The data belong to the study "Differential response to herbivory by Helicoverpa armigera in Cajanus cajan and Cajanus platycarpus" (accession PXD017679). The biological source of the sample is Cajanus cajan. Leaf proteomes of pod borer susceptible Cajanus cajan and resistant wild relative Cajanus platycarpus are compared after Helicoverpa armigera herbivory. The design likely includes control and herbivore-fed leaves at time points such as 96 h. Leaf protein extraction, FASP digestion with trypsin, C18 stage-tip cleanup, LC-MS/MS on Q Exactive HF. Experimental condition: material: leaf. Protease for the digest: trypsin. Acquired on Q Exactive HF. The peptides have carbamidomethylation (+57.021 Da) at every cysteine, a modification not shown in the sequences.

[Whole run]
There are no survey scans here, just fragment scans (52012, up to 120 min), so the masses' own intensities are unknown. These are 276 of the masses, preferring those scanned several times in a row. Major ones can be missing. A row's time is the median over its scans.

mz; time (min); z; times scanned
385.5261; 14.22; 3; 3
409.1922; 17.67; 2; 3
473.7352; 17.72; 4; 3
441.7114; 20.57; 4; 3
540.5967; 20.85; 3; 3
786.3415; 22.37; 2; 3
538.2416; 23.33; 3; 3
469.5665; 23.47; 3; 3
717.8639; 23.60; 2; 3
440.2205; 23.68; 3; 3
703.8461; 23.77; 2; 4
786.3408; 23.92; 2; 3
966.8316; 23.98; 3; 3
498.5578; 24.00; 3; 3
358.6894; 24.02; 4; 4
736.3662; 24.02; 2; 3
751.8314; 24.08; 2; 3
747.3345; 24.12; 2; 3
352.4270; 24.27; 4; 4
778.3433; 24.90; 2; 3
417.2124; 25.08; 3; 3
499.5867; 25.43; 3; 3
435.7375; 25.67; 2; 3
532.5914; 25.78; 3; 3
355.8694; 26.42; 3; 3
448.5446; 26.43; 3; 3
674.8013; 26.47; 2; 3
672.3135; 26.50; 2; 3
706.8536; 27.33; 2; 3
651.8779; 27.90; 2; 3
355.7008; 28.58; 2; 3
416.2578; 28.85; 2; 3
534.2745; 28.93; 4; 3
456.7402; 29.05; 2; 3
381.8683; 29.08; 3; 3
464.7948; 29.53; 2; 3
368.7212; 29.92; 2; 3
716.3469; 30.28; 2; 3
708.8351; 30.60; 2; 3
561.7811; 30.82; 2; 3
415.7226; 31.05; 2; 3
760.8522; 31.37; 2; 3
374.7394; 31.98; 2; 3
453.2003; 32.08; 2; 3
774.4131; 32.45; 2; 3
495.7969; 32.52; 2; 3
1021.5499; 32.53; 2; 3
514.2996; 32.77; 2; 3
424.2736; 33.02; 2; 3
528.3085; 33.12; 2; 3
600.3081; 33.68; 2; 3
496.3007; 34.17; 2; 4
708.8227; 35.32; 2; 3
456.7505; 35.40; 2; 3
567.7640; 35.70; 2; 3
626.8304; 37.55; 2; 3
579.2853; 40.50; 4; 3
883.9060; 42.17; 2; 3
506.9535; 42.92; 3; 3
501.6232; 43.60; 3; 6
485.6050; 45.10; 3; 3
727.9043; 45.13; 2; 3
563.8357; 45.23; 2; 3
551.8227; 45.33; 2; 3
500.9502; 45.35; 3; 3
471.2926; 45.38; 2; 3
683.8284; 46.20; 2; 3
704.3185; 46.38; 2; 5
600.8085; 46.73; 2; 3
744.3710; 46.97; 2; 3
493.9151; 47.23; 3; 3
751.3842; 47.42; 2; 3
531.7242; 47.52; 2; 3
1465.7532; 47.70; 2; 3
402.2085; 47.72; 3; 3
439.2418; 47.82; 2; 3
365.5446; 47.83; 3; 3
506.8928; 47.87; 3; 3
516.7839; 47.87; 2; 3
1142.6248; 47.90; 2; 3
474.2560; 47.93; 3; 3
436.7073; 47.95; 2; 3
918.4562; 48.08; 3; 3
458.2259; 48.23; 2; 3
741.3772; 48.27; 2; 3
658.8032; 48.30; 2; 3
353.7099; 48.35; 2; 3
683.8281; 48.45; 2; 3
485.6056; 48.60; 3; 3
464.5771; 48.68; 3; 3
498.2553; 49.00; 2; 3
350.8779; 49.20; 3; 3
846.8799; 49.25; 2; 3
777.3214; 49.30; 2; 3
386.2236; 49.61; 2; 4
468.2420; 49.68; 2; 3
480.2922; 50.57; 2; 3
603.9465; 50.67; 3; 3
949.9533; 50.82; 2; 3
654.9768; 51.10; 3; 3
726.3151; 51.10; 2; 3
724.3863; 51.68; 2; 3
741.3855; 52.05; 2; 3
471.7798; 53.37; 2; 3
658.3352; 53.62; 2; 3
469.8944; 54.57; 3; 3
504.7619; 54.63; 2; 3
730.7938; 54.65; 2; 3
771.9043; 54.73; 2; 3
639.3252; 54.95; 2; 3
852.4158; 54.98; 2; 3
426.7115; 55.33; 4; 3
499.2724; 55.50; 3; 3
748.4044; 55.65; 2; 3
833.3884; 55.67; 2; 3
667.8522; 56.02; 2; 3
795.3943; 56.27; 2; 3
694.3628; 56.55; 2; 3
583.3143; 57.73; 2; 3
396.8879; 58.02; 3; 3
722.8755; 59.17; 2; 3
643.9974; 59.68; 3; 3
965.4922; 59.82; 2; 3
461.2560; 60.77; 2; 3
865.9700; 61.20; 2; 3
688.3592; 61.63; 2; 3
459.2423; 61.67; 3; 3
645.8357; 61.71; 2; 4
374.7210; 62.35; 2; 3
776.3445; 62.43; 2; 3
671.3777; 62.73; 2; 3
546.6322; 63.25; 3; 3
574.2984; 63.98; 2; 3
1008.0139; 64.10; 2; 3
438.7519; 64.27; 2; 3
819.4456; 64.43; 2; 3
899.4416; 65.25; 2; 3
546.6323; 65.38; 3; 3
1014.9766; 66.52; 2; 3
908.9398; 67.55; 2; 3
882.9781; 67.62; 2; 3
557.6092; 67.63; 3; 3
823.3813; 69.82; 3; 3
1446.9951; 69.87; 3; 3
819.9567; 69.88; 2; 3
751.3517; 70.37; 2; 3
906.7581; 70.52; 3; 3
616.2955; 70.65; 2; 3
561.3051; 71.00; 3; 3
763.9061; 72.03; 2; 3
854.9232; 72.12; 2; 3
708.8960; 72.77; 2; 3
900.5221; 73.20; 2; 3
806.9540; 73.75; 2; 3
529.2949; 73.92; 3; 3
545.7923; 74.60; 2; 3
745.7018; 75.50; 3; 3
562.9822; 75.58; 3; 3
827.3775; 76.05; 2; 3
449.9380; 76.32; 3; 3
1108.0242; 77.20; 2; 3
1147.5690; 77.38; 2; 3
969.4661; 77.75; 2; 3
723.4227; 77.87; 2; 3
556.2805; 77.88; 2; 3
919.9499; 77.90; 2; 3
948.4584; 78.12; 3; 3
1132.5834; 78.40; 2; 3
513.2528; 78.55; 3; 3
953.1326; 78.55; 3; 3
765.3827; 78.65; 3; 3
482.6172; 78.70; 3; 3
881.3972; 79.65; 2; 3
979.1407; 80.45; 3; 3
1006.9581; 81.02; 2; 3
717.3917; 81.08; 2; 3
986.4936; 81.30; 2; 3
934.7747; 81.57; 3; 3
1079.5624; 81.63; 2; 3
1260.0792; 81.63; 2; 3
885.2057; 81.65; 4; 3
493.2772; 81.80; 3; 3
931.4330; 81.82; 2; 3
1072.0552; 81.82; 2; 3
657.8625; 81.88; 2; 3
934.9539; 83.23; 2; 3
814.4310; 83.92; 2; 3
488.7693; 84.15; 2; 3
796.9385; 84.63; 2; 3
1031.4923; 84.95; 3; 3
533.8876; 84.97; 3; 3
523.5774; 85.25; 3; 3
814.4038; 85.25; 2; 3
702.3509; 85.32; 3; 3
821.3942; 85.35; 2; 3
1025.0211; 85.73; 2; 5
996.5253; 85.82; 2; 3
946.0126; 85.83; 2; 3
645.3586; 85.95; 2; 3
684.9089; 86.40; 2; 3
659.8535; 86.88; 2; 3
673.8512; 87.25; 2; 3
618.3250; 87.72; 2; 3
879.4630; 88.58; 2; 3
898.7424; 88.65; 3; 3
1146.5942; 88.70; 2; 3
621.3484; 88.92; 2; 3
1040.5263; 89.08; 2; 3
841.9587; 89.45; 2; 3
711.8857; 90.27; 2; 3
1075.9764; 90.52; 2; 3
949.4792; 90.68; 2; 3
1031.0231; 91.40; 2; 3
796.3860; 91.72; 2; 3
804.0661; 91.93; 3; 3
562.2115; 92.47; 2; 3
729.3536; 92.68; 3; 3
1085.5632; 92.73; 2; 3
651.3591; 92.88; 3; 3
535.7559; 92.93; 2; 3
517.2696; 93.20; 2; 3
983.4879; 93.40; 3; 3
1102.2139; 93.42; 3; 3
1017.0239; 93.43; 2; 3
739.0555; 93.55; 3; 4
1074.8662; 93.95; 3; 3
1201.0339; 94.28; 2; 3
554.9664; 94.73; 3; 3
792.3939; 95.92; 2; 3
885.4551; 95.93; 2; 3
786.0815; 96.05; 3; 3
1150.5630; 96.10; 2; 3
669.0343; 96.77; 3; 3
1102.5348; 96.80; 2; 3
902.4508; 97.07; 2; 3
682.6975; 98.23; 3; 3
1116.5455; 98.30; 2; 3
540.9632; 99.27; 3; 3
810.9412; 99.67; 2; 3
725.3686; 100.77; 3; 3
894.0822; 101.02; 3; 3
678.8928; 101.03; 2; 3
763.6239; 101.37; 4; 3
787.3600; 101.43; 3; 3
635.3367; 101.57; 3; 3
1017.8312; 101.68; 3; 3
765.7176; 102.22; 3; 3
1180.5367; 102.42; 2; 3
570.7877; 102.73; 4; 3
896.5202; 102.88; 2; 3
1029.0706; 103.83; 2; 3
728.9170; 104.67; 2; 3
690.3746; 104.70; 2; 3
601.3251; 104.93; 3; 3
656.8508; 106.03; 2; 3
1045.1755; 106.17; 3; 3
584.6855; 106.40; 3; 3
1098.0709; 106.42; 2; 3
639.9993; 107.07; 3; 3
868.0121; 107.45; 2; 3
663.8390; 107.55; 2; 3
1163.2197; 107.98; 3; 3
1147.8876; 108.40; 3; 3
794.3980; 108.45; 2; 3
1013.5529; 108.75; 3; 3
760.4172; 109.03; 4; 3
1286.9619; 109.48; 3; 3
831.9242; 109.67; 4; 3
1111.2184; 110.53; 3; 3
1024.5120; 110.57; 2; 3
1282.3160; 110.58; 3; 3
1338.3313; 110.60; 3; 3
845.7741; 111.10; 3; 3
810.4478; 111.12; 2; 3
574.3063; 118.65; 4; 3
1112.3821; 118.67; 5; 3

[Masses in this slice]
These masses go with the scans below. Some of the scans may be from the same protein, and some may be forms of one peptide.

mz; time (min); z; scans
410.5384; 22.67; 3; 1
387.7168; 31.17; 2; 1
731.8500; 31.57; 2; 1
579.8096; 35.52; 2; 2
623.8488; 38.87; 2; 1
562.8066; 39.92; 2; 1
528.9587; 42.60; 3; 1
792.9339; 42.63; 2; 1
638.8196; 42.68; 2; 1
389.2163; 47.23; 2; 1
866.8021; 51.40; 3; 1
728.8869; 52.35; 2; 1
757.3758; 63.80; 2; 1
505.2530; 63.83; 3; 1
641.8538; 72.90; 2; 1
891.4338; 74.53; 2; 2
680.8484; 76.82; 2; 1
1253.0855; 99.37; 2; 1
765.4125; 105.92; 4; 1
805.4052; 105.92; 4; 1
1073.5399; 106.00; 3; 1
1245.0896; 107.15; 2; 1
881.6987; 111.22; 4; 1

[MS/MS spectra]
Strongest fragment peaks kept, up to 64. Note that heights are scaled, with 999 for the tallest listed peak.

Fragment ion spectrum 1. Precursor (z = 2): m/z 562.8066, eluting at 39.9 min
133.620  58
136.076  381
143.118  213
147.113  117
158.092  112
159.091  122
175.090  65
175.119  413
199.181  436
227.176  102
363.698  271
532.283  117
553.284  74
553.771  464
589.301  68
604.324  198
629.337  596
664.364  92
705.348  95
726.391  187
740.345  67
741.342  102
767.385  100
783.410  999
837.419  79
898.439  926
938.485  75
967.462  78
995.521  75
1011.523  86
Possible identities:
- ILDGPPGTAQR [99%]
Ion assignments:
mz,ion
158.092,y1-NH3
175.119,y1
199.181,a2
227.176,b2
363.698,y7++
532.283,y5
629.337,y6
726.391,y7
783.410,y8
898.439,y9
1011.523,y10

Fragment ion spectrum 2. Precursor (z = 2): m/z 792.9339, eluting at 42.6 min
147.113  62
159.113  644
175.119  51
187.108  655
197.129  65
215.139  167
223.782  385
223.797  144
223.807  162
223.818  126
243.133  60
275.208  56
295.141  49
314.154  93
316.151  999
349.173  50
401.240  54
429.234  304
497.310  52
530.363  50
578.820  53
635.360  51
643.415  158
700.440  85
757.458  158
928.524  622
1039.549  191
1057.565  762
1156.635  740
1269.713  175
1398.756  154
Possible identities:
- SVEIVEGNGGPGTIKK [99%]
Ion assignments:
mz,ion
147.113,y1
159.113,a2
187.108,b2
197.129,internal-TI-H2O
215.139,internal-TI
243.133,internal-EI
275.208,y2
316.151,b3
401.240,a4
429.234,b4
497.310,internal-PGTIK
578.820,y12++
635.360,y13++
643.415,y6
700.440,y7
757.458,y8
928.524,y10
1039.549,y11-H2O
1057.565,y11
1156.635,y12
1269.713,y13
1398.756,y14

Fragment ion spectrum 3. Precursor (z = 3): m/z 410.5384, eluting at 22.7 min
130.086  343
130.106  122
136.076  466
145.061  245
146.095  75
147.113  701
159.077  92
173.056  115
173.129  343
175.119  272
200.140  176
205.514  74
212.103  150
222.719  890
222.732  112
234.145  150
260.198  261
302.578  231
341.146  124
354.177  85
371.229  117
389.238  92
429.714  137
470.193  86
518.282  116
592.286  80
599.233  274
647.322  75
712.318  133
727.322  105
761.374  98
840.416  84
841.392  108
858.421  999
Possible identities:
- GDAKPNEEELK [99%]
Ion assignments:
mz,ion
130.086,y1-NH3
145.061,a2
147.113,y1
173.056,b2
200.140,internal-AK
212.103,internal-PN
260.198,y2
341.146,internal-PNE
354.177,b4-H2O
371.229,y3-H2O
389.238,y3
429.714,y7++
518.282,y4
599.233,internal-PNEEE
647.322,y5
712.318,b7
761.374,y6
840.416,y7-H2O
841.392,y7-NH3
858.421,y7

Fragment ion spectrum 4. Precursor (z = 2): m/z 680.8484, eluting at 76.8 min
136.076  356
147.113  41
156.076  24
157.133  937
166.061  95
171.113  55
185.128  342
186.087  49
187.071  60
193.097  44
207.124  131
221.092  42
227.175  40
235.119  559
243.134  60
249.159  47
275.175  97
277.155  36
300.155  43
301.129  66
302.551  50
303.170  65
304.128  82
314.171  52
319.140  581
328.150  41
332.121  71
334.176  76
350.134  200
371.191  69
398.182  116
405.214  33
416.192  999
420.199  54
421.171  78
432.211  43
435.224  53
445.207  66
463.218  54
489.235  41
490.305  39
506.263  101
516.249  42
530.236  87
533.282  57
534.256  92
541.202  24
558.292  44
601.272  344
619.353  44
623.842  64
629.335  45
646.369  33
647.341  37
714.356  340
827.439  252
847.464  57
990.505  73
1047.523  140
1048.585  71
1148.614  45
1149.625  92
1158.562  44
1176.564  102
Possible identities:
- AIEGYLLANPHY [99%]
Ion assignments:
mz,ion
136.076,Y immonium
157.133,a2
185.128,b2
186.087,internal-AN
187.071,internal-EG
193.097,internal-GY-CO
207.124,internal-PH-CO
221.092,internal-GY
227.175,internal-LL
235.119,internal-PH
243.134,internal-IE
249.159,internal-YL-CO
277.155,internal-YL
300.155,internal-IEG
301.129,y2-H2O
314.171,b3
319.140,y2
332.121,internal-EGY-H2O
334.176,internal-GYL
350.134,internal-EGY
371.191,b4
398.182,y3-H2O
416.192,y3
420.199,internal-ANPH
463.218,internal-IEGY
506.263,a5
516.249,b5-H2O
530.236,y4
534.256,b5
601.272,y5
629.335,b6-H2O
647.341,b6
714.356,y6
827.439,y7
990.505,y8
1047.523,y9
1158.562,y10-H2O
1176.564,y10

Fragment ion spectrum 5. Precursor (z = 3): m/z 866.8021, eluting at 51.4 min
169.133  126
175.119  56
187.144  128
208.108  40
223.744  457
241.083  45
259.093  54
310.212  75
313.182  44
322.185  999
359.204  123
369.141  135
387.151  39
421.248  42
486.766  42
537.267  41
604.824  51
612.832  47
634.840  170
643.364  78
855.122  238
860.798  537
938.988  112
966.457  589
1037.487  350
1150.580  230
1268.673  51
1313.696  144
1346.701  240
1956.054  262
Possible identities:
- QPLLNRPAGPASGAPAAGTLDQRPSR [60%]
Ion assignments:
mz,ion
175.119,y1
208.108,b2-H2O
313.182,y5-H2O++
322.185,y5++
359.204,y3
486.766,y8++
634.840,y12++
643.364,y5
860.798,precursor-H2O+++
938.988,y20++
1268.673,y12
1313.696,b14-NH3

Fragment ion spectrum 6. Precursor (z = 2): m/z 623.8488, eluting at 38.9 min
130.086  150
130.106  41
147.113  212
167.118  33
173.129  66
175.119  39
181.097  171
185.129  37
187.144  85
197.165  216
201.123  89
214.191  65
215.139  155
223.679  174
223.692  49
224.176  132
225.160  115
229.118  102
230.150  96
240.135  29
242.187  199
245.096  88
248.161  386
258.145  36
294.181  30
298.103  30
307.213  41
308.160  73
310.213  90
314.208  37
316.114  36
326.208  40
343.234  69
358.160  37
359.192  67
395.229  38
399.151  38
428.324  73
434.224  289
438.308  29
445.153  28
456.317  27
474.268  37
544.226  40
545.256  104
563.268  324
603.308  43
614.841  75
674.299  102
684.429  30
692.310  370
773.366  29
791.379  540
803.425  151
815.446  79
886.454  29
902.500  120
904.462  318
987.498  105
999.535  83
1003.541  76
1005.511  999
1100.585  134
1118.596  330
Possible identities:
- KLTIVEEGETK [99%]
Ion assignments:
mz,ion
130.086,y1-NH3
147.113,y1
187.144,internal-LT-CO
201.123,internal-VE-CO
214.191,a2
215.139,internal-LT
224.176,b2-H2O
225.160,b2-NH3
229.118,internal-VE
230.150,y2-H2O
242.187,b2
248.161,y2
298.103,internal-EEG-H2O
314.208,internal-TIV
316.114,internal-EEG
326.208,b3-NH3
343.234,b3
358.160,internal-VEE
359.192,y3-H2O
428.324,a4
434.224,y4
438.308,b4-H2O
445.153,internal-EEGE
456.317,b4
545.256,y5-H2O
563.268,y5
614.841,precursor-H2O++
674.299,y6-H2O
684.429,b6
692.310,y6
773.366,y7-H2O
791.379,y7
886.454,y8-H2O
904.462,y8
987.498,y9-H2O
999.535,b9
1005.511,y9
1100.585,b10
1118.596,y10
Further peaks fit a co-eluting peptide: M[Oxidation]PTVSIEQAQK, charge 2, m/z 624.32; its peaks: b2 245.096, y4 474.268, y5 603.308, y7 803.425, y8 902.500, y9 1003.541

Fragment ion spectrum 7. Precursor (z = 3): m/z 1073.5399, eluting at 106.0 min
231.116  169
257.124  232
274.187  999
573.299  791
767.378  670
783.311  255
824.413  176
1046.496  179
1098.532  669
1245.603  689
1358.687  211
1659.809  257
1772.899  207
Possible identities:
- AQGASQAQSPAHLAQLSDVLFTMVGHPSDVR [90%]
Ion assignments:
mz,ion
231.116,internal-MV
257.124,b3
274.187,y2
573.299,y5
767.378,y7
1098.532,y10
1245.603,y11
1358.687,y12
1659.809,y15
1772.899,y16

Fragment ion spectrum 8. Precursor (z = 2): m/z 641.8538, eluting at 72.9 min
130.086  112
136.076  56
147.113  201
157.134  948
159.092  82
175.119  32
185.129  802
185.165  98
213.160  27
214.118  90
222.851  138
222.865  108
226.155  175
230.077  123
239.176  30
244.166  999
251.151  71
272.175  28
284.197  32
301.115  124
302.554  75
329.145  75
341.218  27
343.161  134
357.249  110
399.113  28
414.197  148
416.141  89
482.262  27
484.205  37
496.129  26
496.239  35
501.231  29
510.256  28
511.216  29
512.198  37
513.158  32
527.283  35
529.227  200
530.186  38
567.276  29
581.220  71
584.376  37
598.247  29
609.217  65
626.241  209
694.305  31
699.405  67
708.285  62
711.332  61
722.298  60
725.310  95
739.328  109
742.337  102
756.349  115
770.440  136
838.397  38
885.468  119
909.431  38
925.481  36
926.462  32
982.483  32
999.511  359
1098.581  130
Possible identities:
- ALVNDADNLIPK [99%]
Ion assignments:
mz,ion
130.086,y1-NH3
147.113,y1
157.134,a2
185.129,b2
185.165,internal-LV-CO
213.160,internal-LV
214.118,internal-VN
226.155,y2-H2O
230.077,internal-ND
244.166,y2
284.197,b3
301.115,internal-NDA
329.145,internal-VND
341.218,internal-NLI
343.161,internal-DNL
357.249,y3
414.197,internal-ADNL
416.141,internal-NDAD
496.239,b5-NH3
567.276,b6-NH3
584.376,y5
699.405,y6
770.440,y7
885.468,y8
909.431,b9-NH3
926.462,b9
982.483,y9-NH3
999.511,y9
1098.581,y10

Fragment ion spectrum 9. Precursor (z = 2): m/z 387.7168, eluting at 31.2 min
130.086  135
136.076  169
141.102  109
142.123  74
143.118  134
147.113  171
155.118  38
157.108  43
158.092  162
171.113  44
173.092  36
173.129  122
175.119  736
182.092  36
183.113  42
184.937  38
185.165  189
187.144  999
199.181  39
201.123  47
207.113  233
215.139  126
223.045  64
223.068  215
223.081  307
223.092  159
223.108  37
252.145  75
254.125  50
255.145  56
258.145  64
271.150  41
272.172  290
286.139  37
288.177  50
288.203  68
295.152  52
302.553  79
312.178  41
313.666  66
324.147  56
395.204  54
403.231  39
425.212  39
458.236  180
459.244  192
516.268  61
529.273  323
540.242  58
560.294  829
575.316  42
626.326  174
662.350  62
Possible identities: none found

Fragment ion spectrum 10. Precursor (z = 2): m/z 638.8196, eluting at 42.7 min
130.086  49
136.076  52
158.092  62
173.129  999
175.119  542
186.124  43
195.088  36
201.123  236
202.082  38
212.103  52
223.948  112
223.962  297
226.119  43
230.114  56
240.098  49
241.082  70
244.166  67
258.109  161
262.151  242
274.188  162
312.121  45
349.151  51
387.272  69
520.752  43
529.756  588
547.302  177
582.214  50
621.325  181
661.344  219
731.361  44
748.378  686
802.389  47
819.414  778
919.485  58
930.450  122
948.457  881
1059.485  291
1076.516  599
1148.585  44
Possible identities:
- SIQEASNCIVR [99%]
Ion assignments:
mz,ion
158.092,y1-NH3
173.129,a2
175.119,y1
201.123,b2
202.082,internal-SN
230.114,internal-QE-CO
240.098,internal-QE-H2O
258.109,internal-QE
274.188,y2
387.272,y3
529.756,y9-H2O++
547.302,y4
661.344,y5
748.378,y6
802.389,y7-NH3
819.414,y7
930.450,y8-H2O
948.457,y8
1059.485,y9-NH3
1076.516,y9

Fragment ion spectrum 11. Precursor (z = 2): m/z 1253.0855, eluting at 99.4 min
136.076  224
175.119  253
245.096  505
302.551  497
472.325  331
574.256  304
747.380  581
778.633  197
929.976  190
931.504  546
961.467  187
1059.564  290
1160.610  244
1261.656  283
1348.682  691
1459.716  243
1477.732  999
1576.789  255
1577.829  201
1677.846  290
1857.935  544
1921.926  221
Possible identities:
- FSYGEPM[Oxidation]TVESTTQALCDLALR [99%]
Ion assignments:
mz,ion
136.076,Y immonium
175.119,y1
245.096,internal-PM[Oxidation]
472.325,y4
574.256,internal-PM[Oxidation]TVE
747.380,y6
931.504,y8
961.467,y17++
1059.564,y9
1160.610,y10
1261.656,y11
1348.682,y12
1459.716,y13-H2O
1477.732,y13
1576.789,y14
1677.846,y15
1857.935,y17-CH4SO
1921.926,y17

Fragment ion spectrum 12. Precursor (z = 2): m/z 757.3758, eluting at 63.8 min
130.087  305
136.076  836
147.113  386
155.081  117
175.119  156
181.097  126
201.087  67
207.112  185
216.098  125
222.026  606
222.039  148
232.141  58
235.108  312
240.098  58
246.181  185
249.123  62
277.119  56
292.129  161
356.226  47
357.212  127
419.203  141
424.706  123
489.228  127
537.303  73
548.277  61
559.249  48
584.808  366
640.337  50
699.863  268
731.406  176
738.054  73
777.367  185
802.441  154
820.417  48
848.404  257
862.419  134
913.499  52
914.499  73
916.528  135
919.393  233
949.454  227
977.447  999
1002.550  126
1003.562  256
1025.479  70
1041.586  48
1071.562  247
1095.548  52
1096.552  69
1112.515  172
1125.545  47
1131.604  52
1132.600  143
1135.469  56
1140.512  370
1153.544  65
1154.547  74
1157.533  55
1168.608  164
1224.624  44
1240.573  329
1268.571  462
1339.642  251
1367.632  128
Possible identities:
- DFRPGGFAEYQVK [99%]
Ion assignments:
mz,ion
130.087,y1-NH3
136.076,Y immonium
147.113,y1
155.081,internal-PG
201.087,internal-AE
235.108,a2
246.181,y2
292.129,internal-YQ
357.212,y3-NH3
419.203,b3
424.706,b8++
489.228,b9++
537.303,y4
548.277,y10++
559.249,internal-PGGFAE
699.863,y12++
777.367,b7
848.404,b8
949.454,a9
977.447,b9
1095.548,y10
1096.552,y10 M+1
1112.515,a10
1140.512,b10
1240.573,a11
1268.571,b11
1339.642,a12
1367.632,b12

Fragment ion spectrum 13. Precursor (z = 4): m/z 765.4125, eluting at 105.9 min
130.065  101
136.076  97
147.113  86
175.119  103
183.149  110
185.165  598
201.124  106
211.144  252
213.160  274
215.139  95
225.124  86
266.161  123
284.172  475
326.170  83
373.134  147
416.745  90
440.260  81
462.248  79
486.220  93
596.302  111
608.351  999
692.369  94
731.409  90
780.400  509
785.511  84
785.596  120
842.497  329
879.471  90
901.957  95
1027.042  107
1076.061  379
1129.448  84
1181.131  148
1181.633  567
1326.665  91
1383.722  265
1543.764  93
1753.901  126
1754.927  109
Possible identities:
- VLGAEDLPIFALQDDRVVEVVGDPAGVHK [90%]
Ion assignments:
mz,ion
147.113,y1
183.149,internal-LP-CO
185.165,a2
211.144,internal-LP
213.160,b2
266.161,y2-H2O
284.172,y2
326.170,internal-DLP
373.134,internal-GAED
440.260,y4
462.248,internal-PAGVH
608.351,y6
731.409,y14++
780.400,y8
879.471,y9
901.957,y17-NH3++
1076.061,y20++
1181.131,y22++
1753.901,b16

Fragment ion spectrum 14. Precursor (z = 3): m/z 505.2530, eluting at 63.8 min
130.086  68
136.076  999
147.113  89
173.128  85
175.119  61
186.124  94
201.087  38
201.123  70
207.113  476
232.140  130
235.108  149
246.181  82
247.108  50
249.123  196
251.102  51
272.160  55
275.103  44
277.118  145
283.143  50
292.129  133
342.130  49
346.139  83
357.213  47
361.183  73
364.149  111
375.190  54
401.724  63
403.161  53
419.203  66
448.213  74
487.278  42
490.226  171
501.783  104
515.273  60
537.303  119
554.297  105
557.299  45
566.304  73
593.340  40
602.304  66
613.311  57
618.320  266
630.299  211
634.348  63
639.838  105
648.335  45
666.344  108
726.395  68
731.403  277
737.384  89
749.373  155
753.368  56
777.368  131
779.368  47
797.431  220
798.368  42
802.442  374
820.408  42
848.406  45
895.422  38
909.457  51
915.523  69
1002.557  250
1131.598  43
The same neutral mass as scan 12, at another charge and at about the same time. Shared peaks include scan 12's b3, b7, b8, y1, y2 and y4.
Possible identities:
- DFRPGGFAEYQVK [99%]
Ion assignments:
mz,ion
130.086,y1-NH3
136.076,Y immonium
147.113,y1
235.108,a2
246.181,y2
346.139,internal-AEY-H2O
357.213,y3-NH3
364.149,internal-AEY
419.203,b3
537.303,y4
602.304,a6
630.299,b6
648.335,y5-H2O
666.344,y5
737.384,y6
749.373,a7
777.368,b7
820.408,a8
848.406,b8
Further peaks fit a co-eluting peptide: AYFESLALKEEGR, charge 3, m/z 504.93; its peaks: y1 175.119, y2 232.140, y3 361.183, y4 490.226, y5 618.320, y6 731.403, y7 802.442, y8 915.523, y9 1002.557, y10 1131.598

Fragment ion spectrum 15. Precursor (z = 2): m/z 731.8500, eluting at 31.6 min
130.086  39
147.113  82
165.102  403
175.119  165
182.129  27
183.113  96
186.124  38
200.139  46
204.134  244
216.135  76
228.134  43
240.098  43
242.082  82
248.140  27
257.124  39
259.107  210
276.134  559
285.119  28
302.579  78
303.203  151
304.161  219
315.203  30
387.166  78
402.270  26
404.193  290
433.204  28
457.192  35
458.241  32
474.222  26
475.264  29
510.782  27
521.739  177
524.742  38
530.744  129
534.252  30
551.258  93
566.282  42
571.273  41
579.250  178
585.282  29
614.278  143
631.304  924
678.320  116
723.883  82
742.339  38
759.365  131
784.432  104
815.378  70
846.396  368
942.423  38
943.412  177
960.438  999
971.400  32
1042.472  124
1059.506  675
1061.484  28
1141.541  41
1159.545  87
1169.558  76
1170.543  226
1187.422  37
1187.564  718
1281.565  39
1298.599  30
Possible identities:
- FQQVNSQPTEER [99%]
Ion assignments:
mz,ion
175.119,y1
200.139,internal-QV-CO
228.134,internal-QV
248.140,a2
257.124,internal-QQ
259.107,b2-NH3
276.134,b2
304.161,y2
387.166,b3-NH3
404.193,b3
433.204,y3
457.192,internal-PTEE
521.739,y9-NH3++
534.252,y4
585.282,y10-H2O++
614.278,y5-NH3
631.304,y5
742.339,y6-NH3
759.365,y6
846.396,y7
942.423,y8-H2O
943.412,y8-NH3
960.438,y8
1042.472,y9-NH3
1059.506,y9
1159.545,b10
1169.558,y10-H2O
1170.543,y10-NH3
1187.564,y10
1298.599,y11-NH3

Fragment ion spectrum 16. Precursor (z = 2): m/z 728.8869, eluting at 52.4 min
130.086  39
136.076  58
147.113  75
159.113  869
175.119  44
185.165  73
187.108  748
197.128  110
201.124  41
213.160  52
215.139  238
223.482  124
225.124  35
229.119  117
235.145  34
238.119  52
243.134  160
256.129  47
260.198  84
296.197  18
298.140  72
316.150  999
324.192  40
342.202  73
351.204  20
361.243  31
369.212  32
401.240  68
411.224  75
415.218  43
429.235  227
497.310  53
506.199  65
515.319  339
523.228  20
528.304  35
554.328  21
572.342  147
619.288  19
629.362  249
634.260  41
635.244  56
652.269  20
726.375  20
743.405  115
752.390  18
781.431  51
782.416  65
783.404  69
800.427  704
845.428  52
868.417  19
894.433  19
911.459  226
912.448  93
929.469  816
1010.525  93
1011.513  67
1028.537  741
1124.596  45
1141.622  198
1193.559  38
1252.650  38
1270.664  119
Compared with scan 2, this peptide measures about 128.09 Da lighter. Recurring here: scan 2's b2, b3, b4 and y1. Shifted by that mass: that scan's y6 to 515.319 (y5 here), y7 to 572.342 (y6 here), y8 to 629.362 (y7 here), y10 to 800.427 (y9 here), y11 to 929.469 (y10 here).
Possible identities:
- SVEIVEGNGGPGTIK [99%]
Ion assignments:
mz,ion
130.086,y1-NH3
147.113,y1
159.113,a2
185.165,internal-IV-CO
187.108,b2
197.128,internal-TI-H2O
201.124,internal-VE-CO
213.160,internal-IV
215.139,internal-TI
225.124,internal-EI-H2O
229.119,internal-VE
238.119,internal-PGT-H2O
243.134,internal-EI
256.129,internal-PGT
260.198,y2
298.140,b3-H2O
316.150,b3
324.192,internal-VEI-H2O
342.202,internal-VEI
361.243,y3
369.212,internal-PGTI
401.240,y4-NH3
411.224,b4-H2O
429.235,b4
497.310,y5-H2O
515.319,y5
528.304,b5
554.328,y6-H2O
572.342,y6
629.362,y7
726.375,y8-NH3
743.405,y8
782.416,y9-H2O
783.404,y9-NH3
800.427,y9
911.459,y10-H2O
912.448,y10-NH3
929.469,y10
1010.525,y11-H2O
1011.513,y11-NH3
1028.537,y11
1124.596,y12-NH3
1141.622,y12
1252.650,y13-H2O
1270.664,y13

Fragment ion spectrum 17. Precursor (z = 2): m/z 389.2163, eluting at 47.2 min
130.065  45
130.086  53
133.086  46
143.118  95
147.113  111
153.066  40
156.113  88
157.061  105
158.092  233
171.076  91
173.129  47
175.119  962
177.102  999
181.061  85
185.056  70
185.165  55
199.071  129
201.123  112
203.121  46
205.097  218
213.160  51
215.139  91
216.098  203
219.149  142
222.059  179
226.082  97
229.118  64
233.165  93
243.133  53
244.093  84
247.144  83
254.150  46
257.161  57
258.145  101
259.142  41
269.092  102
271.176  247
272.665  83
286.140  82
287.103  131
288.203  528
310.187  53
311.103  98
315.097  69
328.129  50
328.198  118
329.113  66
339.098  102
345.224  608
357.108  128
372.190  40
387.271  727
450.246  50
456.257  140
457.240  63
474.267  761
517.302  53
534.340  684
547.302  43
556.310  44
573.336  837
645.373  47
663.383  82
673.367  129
Possible identities:
- GFVEGIR [90%]
Ion assignments:
mz,ion
158.092,y1-NH3
175.119,y1
177.102,a2
201.123,internal-VE-CO
205.097,b2
219.149,internal-FV-CO
229.118,internal-VE
247.144,internal-FV
271.176,y2-NH3
286.140,internal-VEG
288.203,y2
328.198,y3-NH3
345.224,y3
456.257,y4-H2O
457.240,y4-NH3
474.267,y4
556.310,y5-NH3
573.336,y5

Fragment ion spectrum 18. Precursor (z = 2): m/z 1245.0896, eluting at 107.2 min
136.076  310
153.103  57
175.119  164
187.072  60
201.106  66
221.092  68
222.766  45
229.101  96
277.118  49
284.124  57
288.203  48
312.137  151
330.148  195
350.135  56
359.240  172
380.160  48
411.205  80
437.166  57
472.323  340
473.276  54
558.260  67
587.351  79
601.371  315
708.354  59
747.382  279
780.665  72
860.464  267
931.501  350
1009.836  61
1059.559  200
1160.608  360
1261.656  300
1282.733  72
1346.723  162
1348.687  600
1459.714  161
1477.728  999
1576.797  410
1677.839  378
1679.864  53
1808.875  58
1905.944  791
Compared with scan 11, the neutral mass is about 15.99 Da lighter. The peaks in common include scan 11's y8, y9, y10, y11, y12, y13, y14 and y15. Shifted by that mass: scan 11's y17 to 1905.944.
Possible identities:
- FSYGEPMTVESTTQALCDLALR [99%]
Ion assignments:
mz,ion
136.076,Y immonium
175.119,y1
187.072,internal-GE
201.106,internal-PM-CO
221.092,internal-YG
229.101,internal-PM
284.124,internal-GEP
288.203,y2
312.137,internal-PMT-H2O
330.148,internal-PMT
350.135,internal-YGE
359.240,y3
380.160,b3-H2O
437.166,internal-SYGE
472.323,y4
558.260,internal-PMTVE
587.351,y5
747.382,y6
860.464,y7
931.501,y8
1059.559,y9
1160.608,y10
1261.656,y11
1348.687,y12
1459.714,y13-H2O
1477.728,y13
1576.797,y14
1677.839,y15
1808.875,y16
1905.944,y17

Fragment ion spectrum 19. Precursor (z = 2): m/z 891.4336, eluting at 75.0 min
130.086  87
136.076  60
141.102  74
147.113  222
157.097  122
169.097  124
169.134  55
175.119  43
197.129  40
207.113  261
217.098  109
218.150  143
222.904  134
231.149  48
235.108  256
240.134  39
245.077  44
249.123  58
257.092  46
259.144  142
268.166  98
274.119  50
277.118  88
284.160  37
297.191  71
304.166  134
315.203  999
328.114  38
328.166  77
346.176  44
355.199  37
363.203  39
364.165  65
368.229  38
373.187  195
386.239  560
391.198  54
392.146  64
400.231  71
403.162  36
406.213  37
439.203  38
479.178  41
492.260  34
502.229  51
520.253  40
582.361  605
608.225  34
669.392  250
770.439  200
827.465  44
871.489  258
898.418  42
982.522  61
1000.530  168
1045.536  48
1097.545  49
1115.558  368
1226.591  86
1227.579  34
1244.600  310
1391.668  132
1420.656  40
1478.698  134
Possible identities:
- GVFSFEDETTSPVAPAK [99%]
Ion assignments:
mz,ion
130.086,y1-NH3
141.102,internal-AP-CO
147.113,y1
157.097,b2
169.097,internal-AP
169.134,internal-PV-CO
197.129,internal-PV
207.113,internal-FS-CO
217.098,internal-FS-H2O
218.150,y2
235.108,internal-FS
240.134,internal-APA
245.077,internal-ED
249.123,internal-FE-CO
268.166,internal-PVA
277.118,internal-FE
284.160,internal-SPV
297.191,y3-H2O
304.166,b3
315.203,y3
355.199,internal-SPVA
363.203,a4
368.229,y4-H2O
373.187,b4-H2O
386.239,y4
391.198,b4
392.146,internal-FED
479.178,internal-SFED
492.260,y10-NH3++
520.253,b5-H2O
582.361,y6
669.392,y7
770.439,y8
871.489,y9
982.522,y10-H2O
1000.530,y10
1097.545,y11-H2O
1115.558,y11
1226.591,y12-H2O
1227.579,y12-NH3
1244.600,y12
1391.668,y13
1478.698,y14

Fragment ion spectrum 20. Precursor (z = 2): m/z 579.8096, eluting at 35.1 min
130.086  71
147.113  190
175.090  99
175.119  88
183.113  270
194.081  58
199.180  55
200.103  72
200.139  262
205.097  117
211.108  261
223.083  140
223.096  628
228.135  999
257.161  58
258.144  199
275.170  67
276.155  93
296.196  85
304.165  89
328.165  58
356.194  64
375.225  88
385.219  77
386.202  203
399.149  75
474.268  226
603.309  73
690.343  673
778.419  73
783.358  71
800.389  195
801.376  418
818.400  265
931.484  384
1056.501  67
Possible identities:
- LNIQSEAQQK [99%]
Ion assignments:
mz,ion
130.086,y1-NH3
147.113,y1
200.103,internal-AQ
200.139,a2
211.108,b2-NH3
228.135,b2
257.161,y2-H2O
258.144,y2-NH3
275.170,y2
356.194,internal-NIQ
385.219,y3-H2O
386.202,y3-NH3
474.268,y4
603.309,y5
690.343,y6
800.389,y7-H2O
801.376,y7-NH3
818.400,y7
931.484,y8

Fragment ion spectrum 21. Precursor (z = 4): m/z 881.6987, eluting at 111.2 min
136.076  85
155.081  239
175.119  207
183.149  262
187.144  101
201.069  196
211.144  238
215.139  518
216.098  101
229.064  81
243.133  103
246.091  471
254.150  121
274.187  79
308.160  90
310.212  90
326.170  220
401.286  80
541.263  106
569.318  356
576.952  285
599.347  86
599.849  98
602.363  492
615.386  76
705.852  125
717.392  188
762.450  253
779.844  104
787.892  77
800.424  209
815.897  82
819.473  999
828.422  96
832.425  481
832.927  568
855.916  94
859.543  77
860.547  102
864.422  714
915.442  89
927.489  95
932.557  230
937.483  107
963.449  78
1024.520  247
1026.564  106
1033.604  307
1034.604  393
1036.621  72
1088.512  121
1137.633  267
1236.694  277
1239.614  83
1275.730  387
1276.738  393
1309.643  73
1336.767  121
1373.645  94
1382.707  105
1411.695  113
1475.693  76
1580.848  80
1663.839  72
Possible identities: none found

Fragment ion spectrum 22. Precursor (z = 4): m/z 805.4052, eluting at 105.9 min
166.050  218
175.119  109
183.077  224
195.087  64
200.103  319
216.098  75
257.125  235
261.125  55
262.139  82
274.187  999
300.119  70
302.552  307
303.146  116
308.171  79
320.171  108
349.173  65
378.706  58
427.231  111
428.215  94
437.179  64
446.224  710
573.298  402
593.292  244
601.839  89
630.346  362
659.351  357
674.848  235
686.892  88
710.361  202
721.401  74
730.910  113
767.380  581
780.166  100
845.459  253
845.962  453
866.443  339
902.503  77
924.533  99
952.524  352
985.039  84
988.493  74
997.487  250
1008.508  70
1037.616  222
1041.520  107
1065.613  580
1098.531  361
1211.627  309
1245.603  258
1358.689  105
The same neutral mass as scan 7, at another charge and at about the same time. The peaks in common include that scan's b3, y2, y5, y7, y10, y11 and y12.
Possible identities:
- AQGASQAQSPAHLAQLSDVLFTMVGHPSDVR [90%]
Ion assignments:
mz,ion
175.119,y1
183.077,b2-NH3
200.103,b2
216.098,internal-GAS
257.125,b3
274.187,y2
300.119,internal-PSD
437.179,internal-HPSD
573.298,y5
710.361,y6
767.380,y7
866.443,y8
1098.531,y10
1245.603,y11
1358.689,y12

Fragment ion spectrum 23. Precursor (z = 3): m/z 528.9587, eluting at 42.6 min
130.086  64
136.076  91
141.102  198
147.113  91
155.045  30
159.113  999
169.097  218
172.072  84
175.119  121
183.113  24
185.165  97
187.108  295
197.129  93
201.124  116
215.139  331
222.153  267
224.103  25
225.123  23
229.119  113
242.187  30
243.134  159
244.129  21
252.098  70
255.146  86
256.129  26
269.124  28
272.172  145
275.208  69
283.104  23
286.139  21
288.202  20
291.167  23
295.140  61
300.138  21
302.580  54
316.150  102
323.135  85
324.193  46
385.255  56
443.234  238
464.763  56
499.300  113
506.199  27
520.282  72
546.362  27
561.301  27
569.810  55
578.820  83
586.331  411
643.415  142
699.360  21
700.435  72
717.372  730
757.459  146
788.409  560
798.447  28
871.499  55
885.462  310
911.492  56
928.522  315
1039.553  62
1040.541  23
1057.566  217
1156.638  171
The same neutral mass as scan 2, in a different charge state and at about the same time. The peaks in common include scan 2's y2, y6, y7, y8, y10, y11, y12 and y12++.
Possible identities:
- SVEIVEGNGGPGTIKK [99%]
Ion assignments:
mz,ion
130.086,y1-NH3
147.113,y1
159.113,a2
169.097,b2-H2O
187.108,b2
197.129,internal-TI-H2O
201.124,internal-VE-CO
215.139,internal-TI
225.123,internal-EI-H2O
229.119,internal-VE
242.187,internal-IK
243.134,internal-EI
256.129,internal-PGT
275.208,y2
286.139,internal-VEG
316.150,b3
464.763,y10++
520.282,y11-H2O++
546.362,y5
569.810,y12-H2O++
578.820,y12++
643.415,y6
700.435,y7
757.459,y8
871.499,y9
911.492,y10-NH3
928.522,y10
1039.553,y11-H2O
1040.541,y11-NH3
1057.566,y11
1156.638,y12
Further peaks fit a co-eluting peptide: GNPAMSNLPR, charge 2, m/z 528.77; its peaks: b2 172.072, y1 175.119, b3 269.124, y2 272.172, y3 385.255, y4 499.300, y5 586.331, y6 717.372, y7 788.409, y8 885.462

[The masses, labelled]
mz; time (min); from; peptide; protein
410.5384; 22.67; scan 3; GDAKPNEEELK; Stress-induced protein SAM22 (A0A151QWT2)
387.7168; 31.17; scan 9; unknown; -
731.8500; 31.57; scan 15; FQQVNSQPTEER; Tobamovirus multiplication protein 2A (A0A151QSV4)
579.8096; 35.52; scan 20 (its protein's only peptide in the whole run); LNIQSEAQQK; GrpE protein homolog (A0A151TSF7) (rests on one peptide)
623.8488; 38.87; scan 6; KLTIVEEGETK; Stress-induced protein SAM22 (A0A151QWT2)
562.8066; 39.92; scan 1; ILDGPPGTAQR; KH domain-containing protein At4g18375 family (A0A151TXU3)
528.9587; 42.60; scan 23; SVEIVEGNGGPGTIKK; Stress-induced protein SAM22 (A0A151QWT2)
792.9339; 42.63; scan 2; SVEIVEGNGGPGTIKK; Stress-induced protein SAM22 (A0A151QWT2)
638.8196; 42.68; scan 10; SIQEASNCIVR; KH domain-containing protein At4g18375 family (A0A151TXU3)
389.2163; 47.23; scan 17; GFVEGIR; Oxidoreductase ykwC (A0A151UBV1)
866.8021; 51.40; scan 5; QPLLNRPAGPASGAPAAGTLDQRPSR (uncertain); Tobamovirus multiplication protein 2A (A0A151QSV4), if the peptide is right
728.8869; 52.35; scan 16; SVEIVEGNGGPGTIK; Stress-induced protein SAM22 (A0A151QWT2)
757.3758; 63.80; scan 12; DFRPGGFAEYQVK; Oxidoreductase ykwC (A0A151UBV1)
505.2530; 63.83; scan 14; DFRPGGFAEYQVK; Oxidoreductase ykwC (A0A151UBV1)
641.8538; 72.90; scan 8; ALVNDADNLIPK; Stress-induced protein SAM22 (A0A151QWT2)
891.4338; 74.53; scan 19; GVFSFEDETTSPVAPAK; Stress-induced protein SAM22 (A0A151QWT2)
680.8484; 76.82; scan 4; AIEGYLLANPHY; Stress-induced protein SAM22 (A0A151QWT2)
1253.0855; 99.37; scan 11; FSYGEPM[Oxidation]TVESTTQALCDLALR; Proteasome subunit alpha type (A0A151TQ46)
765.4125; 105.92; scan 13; VLGAEDLPIFALQDDRVVEVVGDPAGVHK; KH domain-containing protein At4g18375 family (A0A151TXU3)
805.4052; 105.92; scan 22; AQGASQAQSPAHLAQLSDVLFTMVGHPSDVR; Oxidoreductase ykwC (A0A151UBV1)
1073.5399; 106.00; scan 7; AQGASQAQSPAHLAQLSDVLFTMVGHPSDVR; Oxidoreductase ykwC (A0A151UBV1)
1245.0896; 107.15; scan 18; FSYGEPMTVESTTQALCDLALR; Proteasome subunit alpha type (A0A151TQ46)
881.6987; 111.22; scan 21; unknown; -

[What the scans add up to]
- Scans 1, 10 and 13: 3 peptides of KH domain-containing protein At4g18375 family (KK1_011057, A0A151TXU3). These scans cover residues 77-87 and 158-197 of its 437 residues.
- Scans 2, 3, 4, 6, 8, 16, 19 and 23: 7 peptides of Stress-induced protein SAM22 (KK1_044179, A0A151QWT2). These scans cover residues 2-18, 22-33, 40-65, 124-134 and 146-157 of its 157 residues.
- Scans 7, 12, 14, 17 and 22: 3 peptides of Oxidoreductase ykwC (KK1_021057, A0A151UBV1). These scans cover residues 56-86, 215-221 and 241-253 of its 304 residues.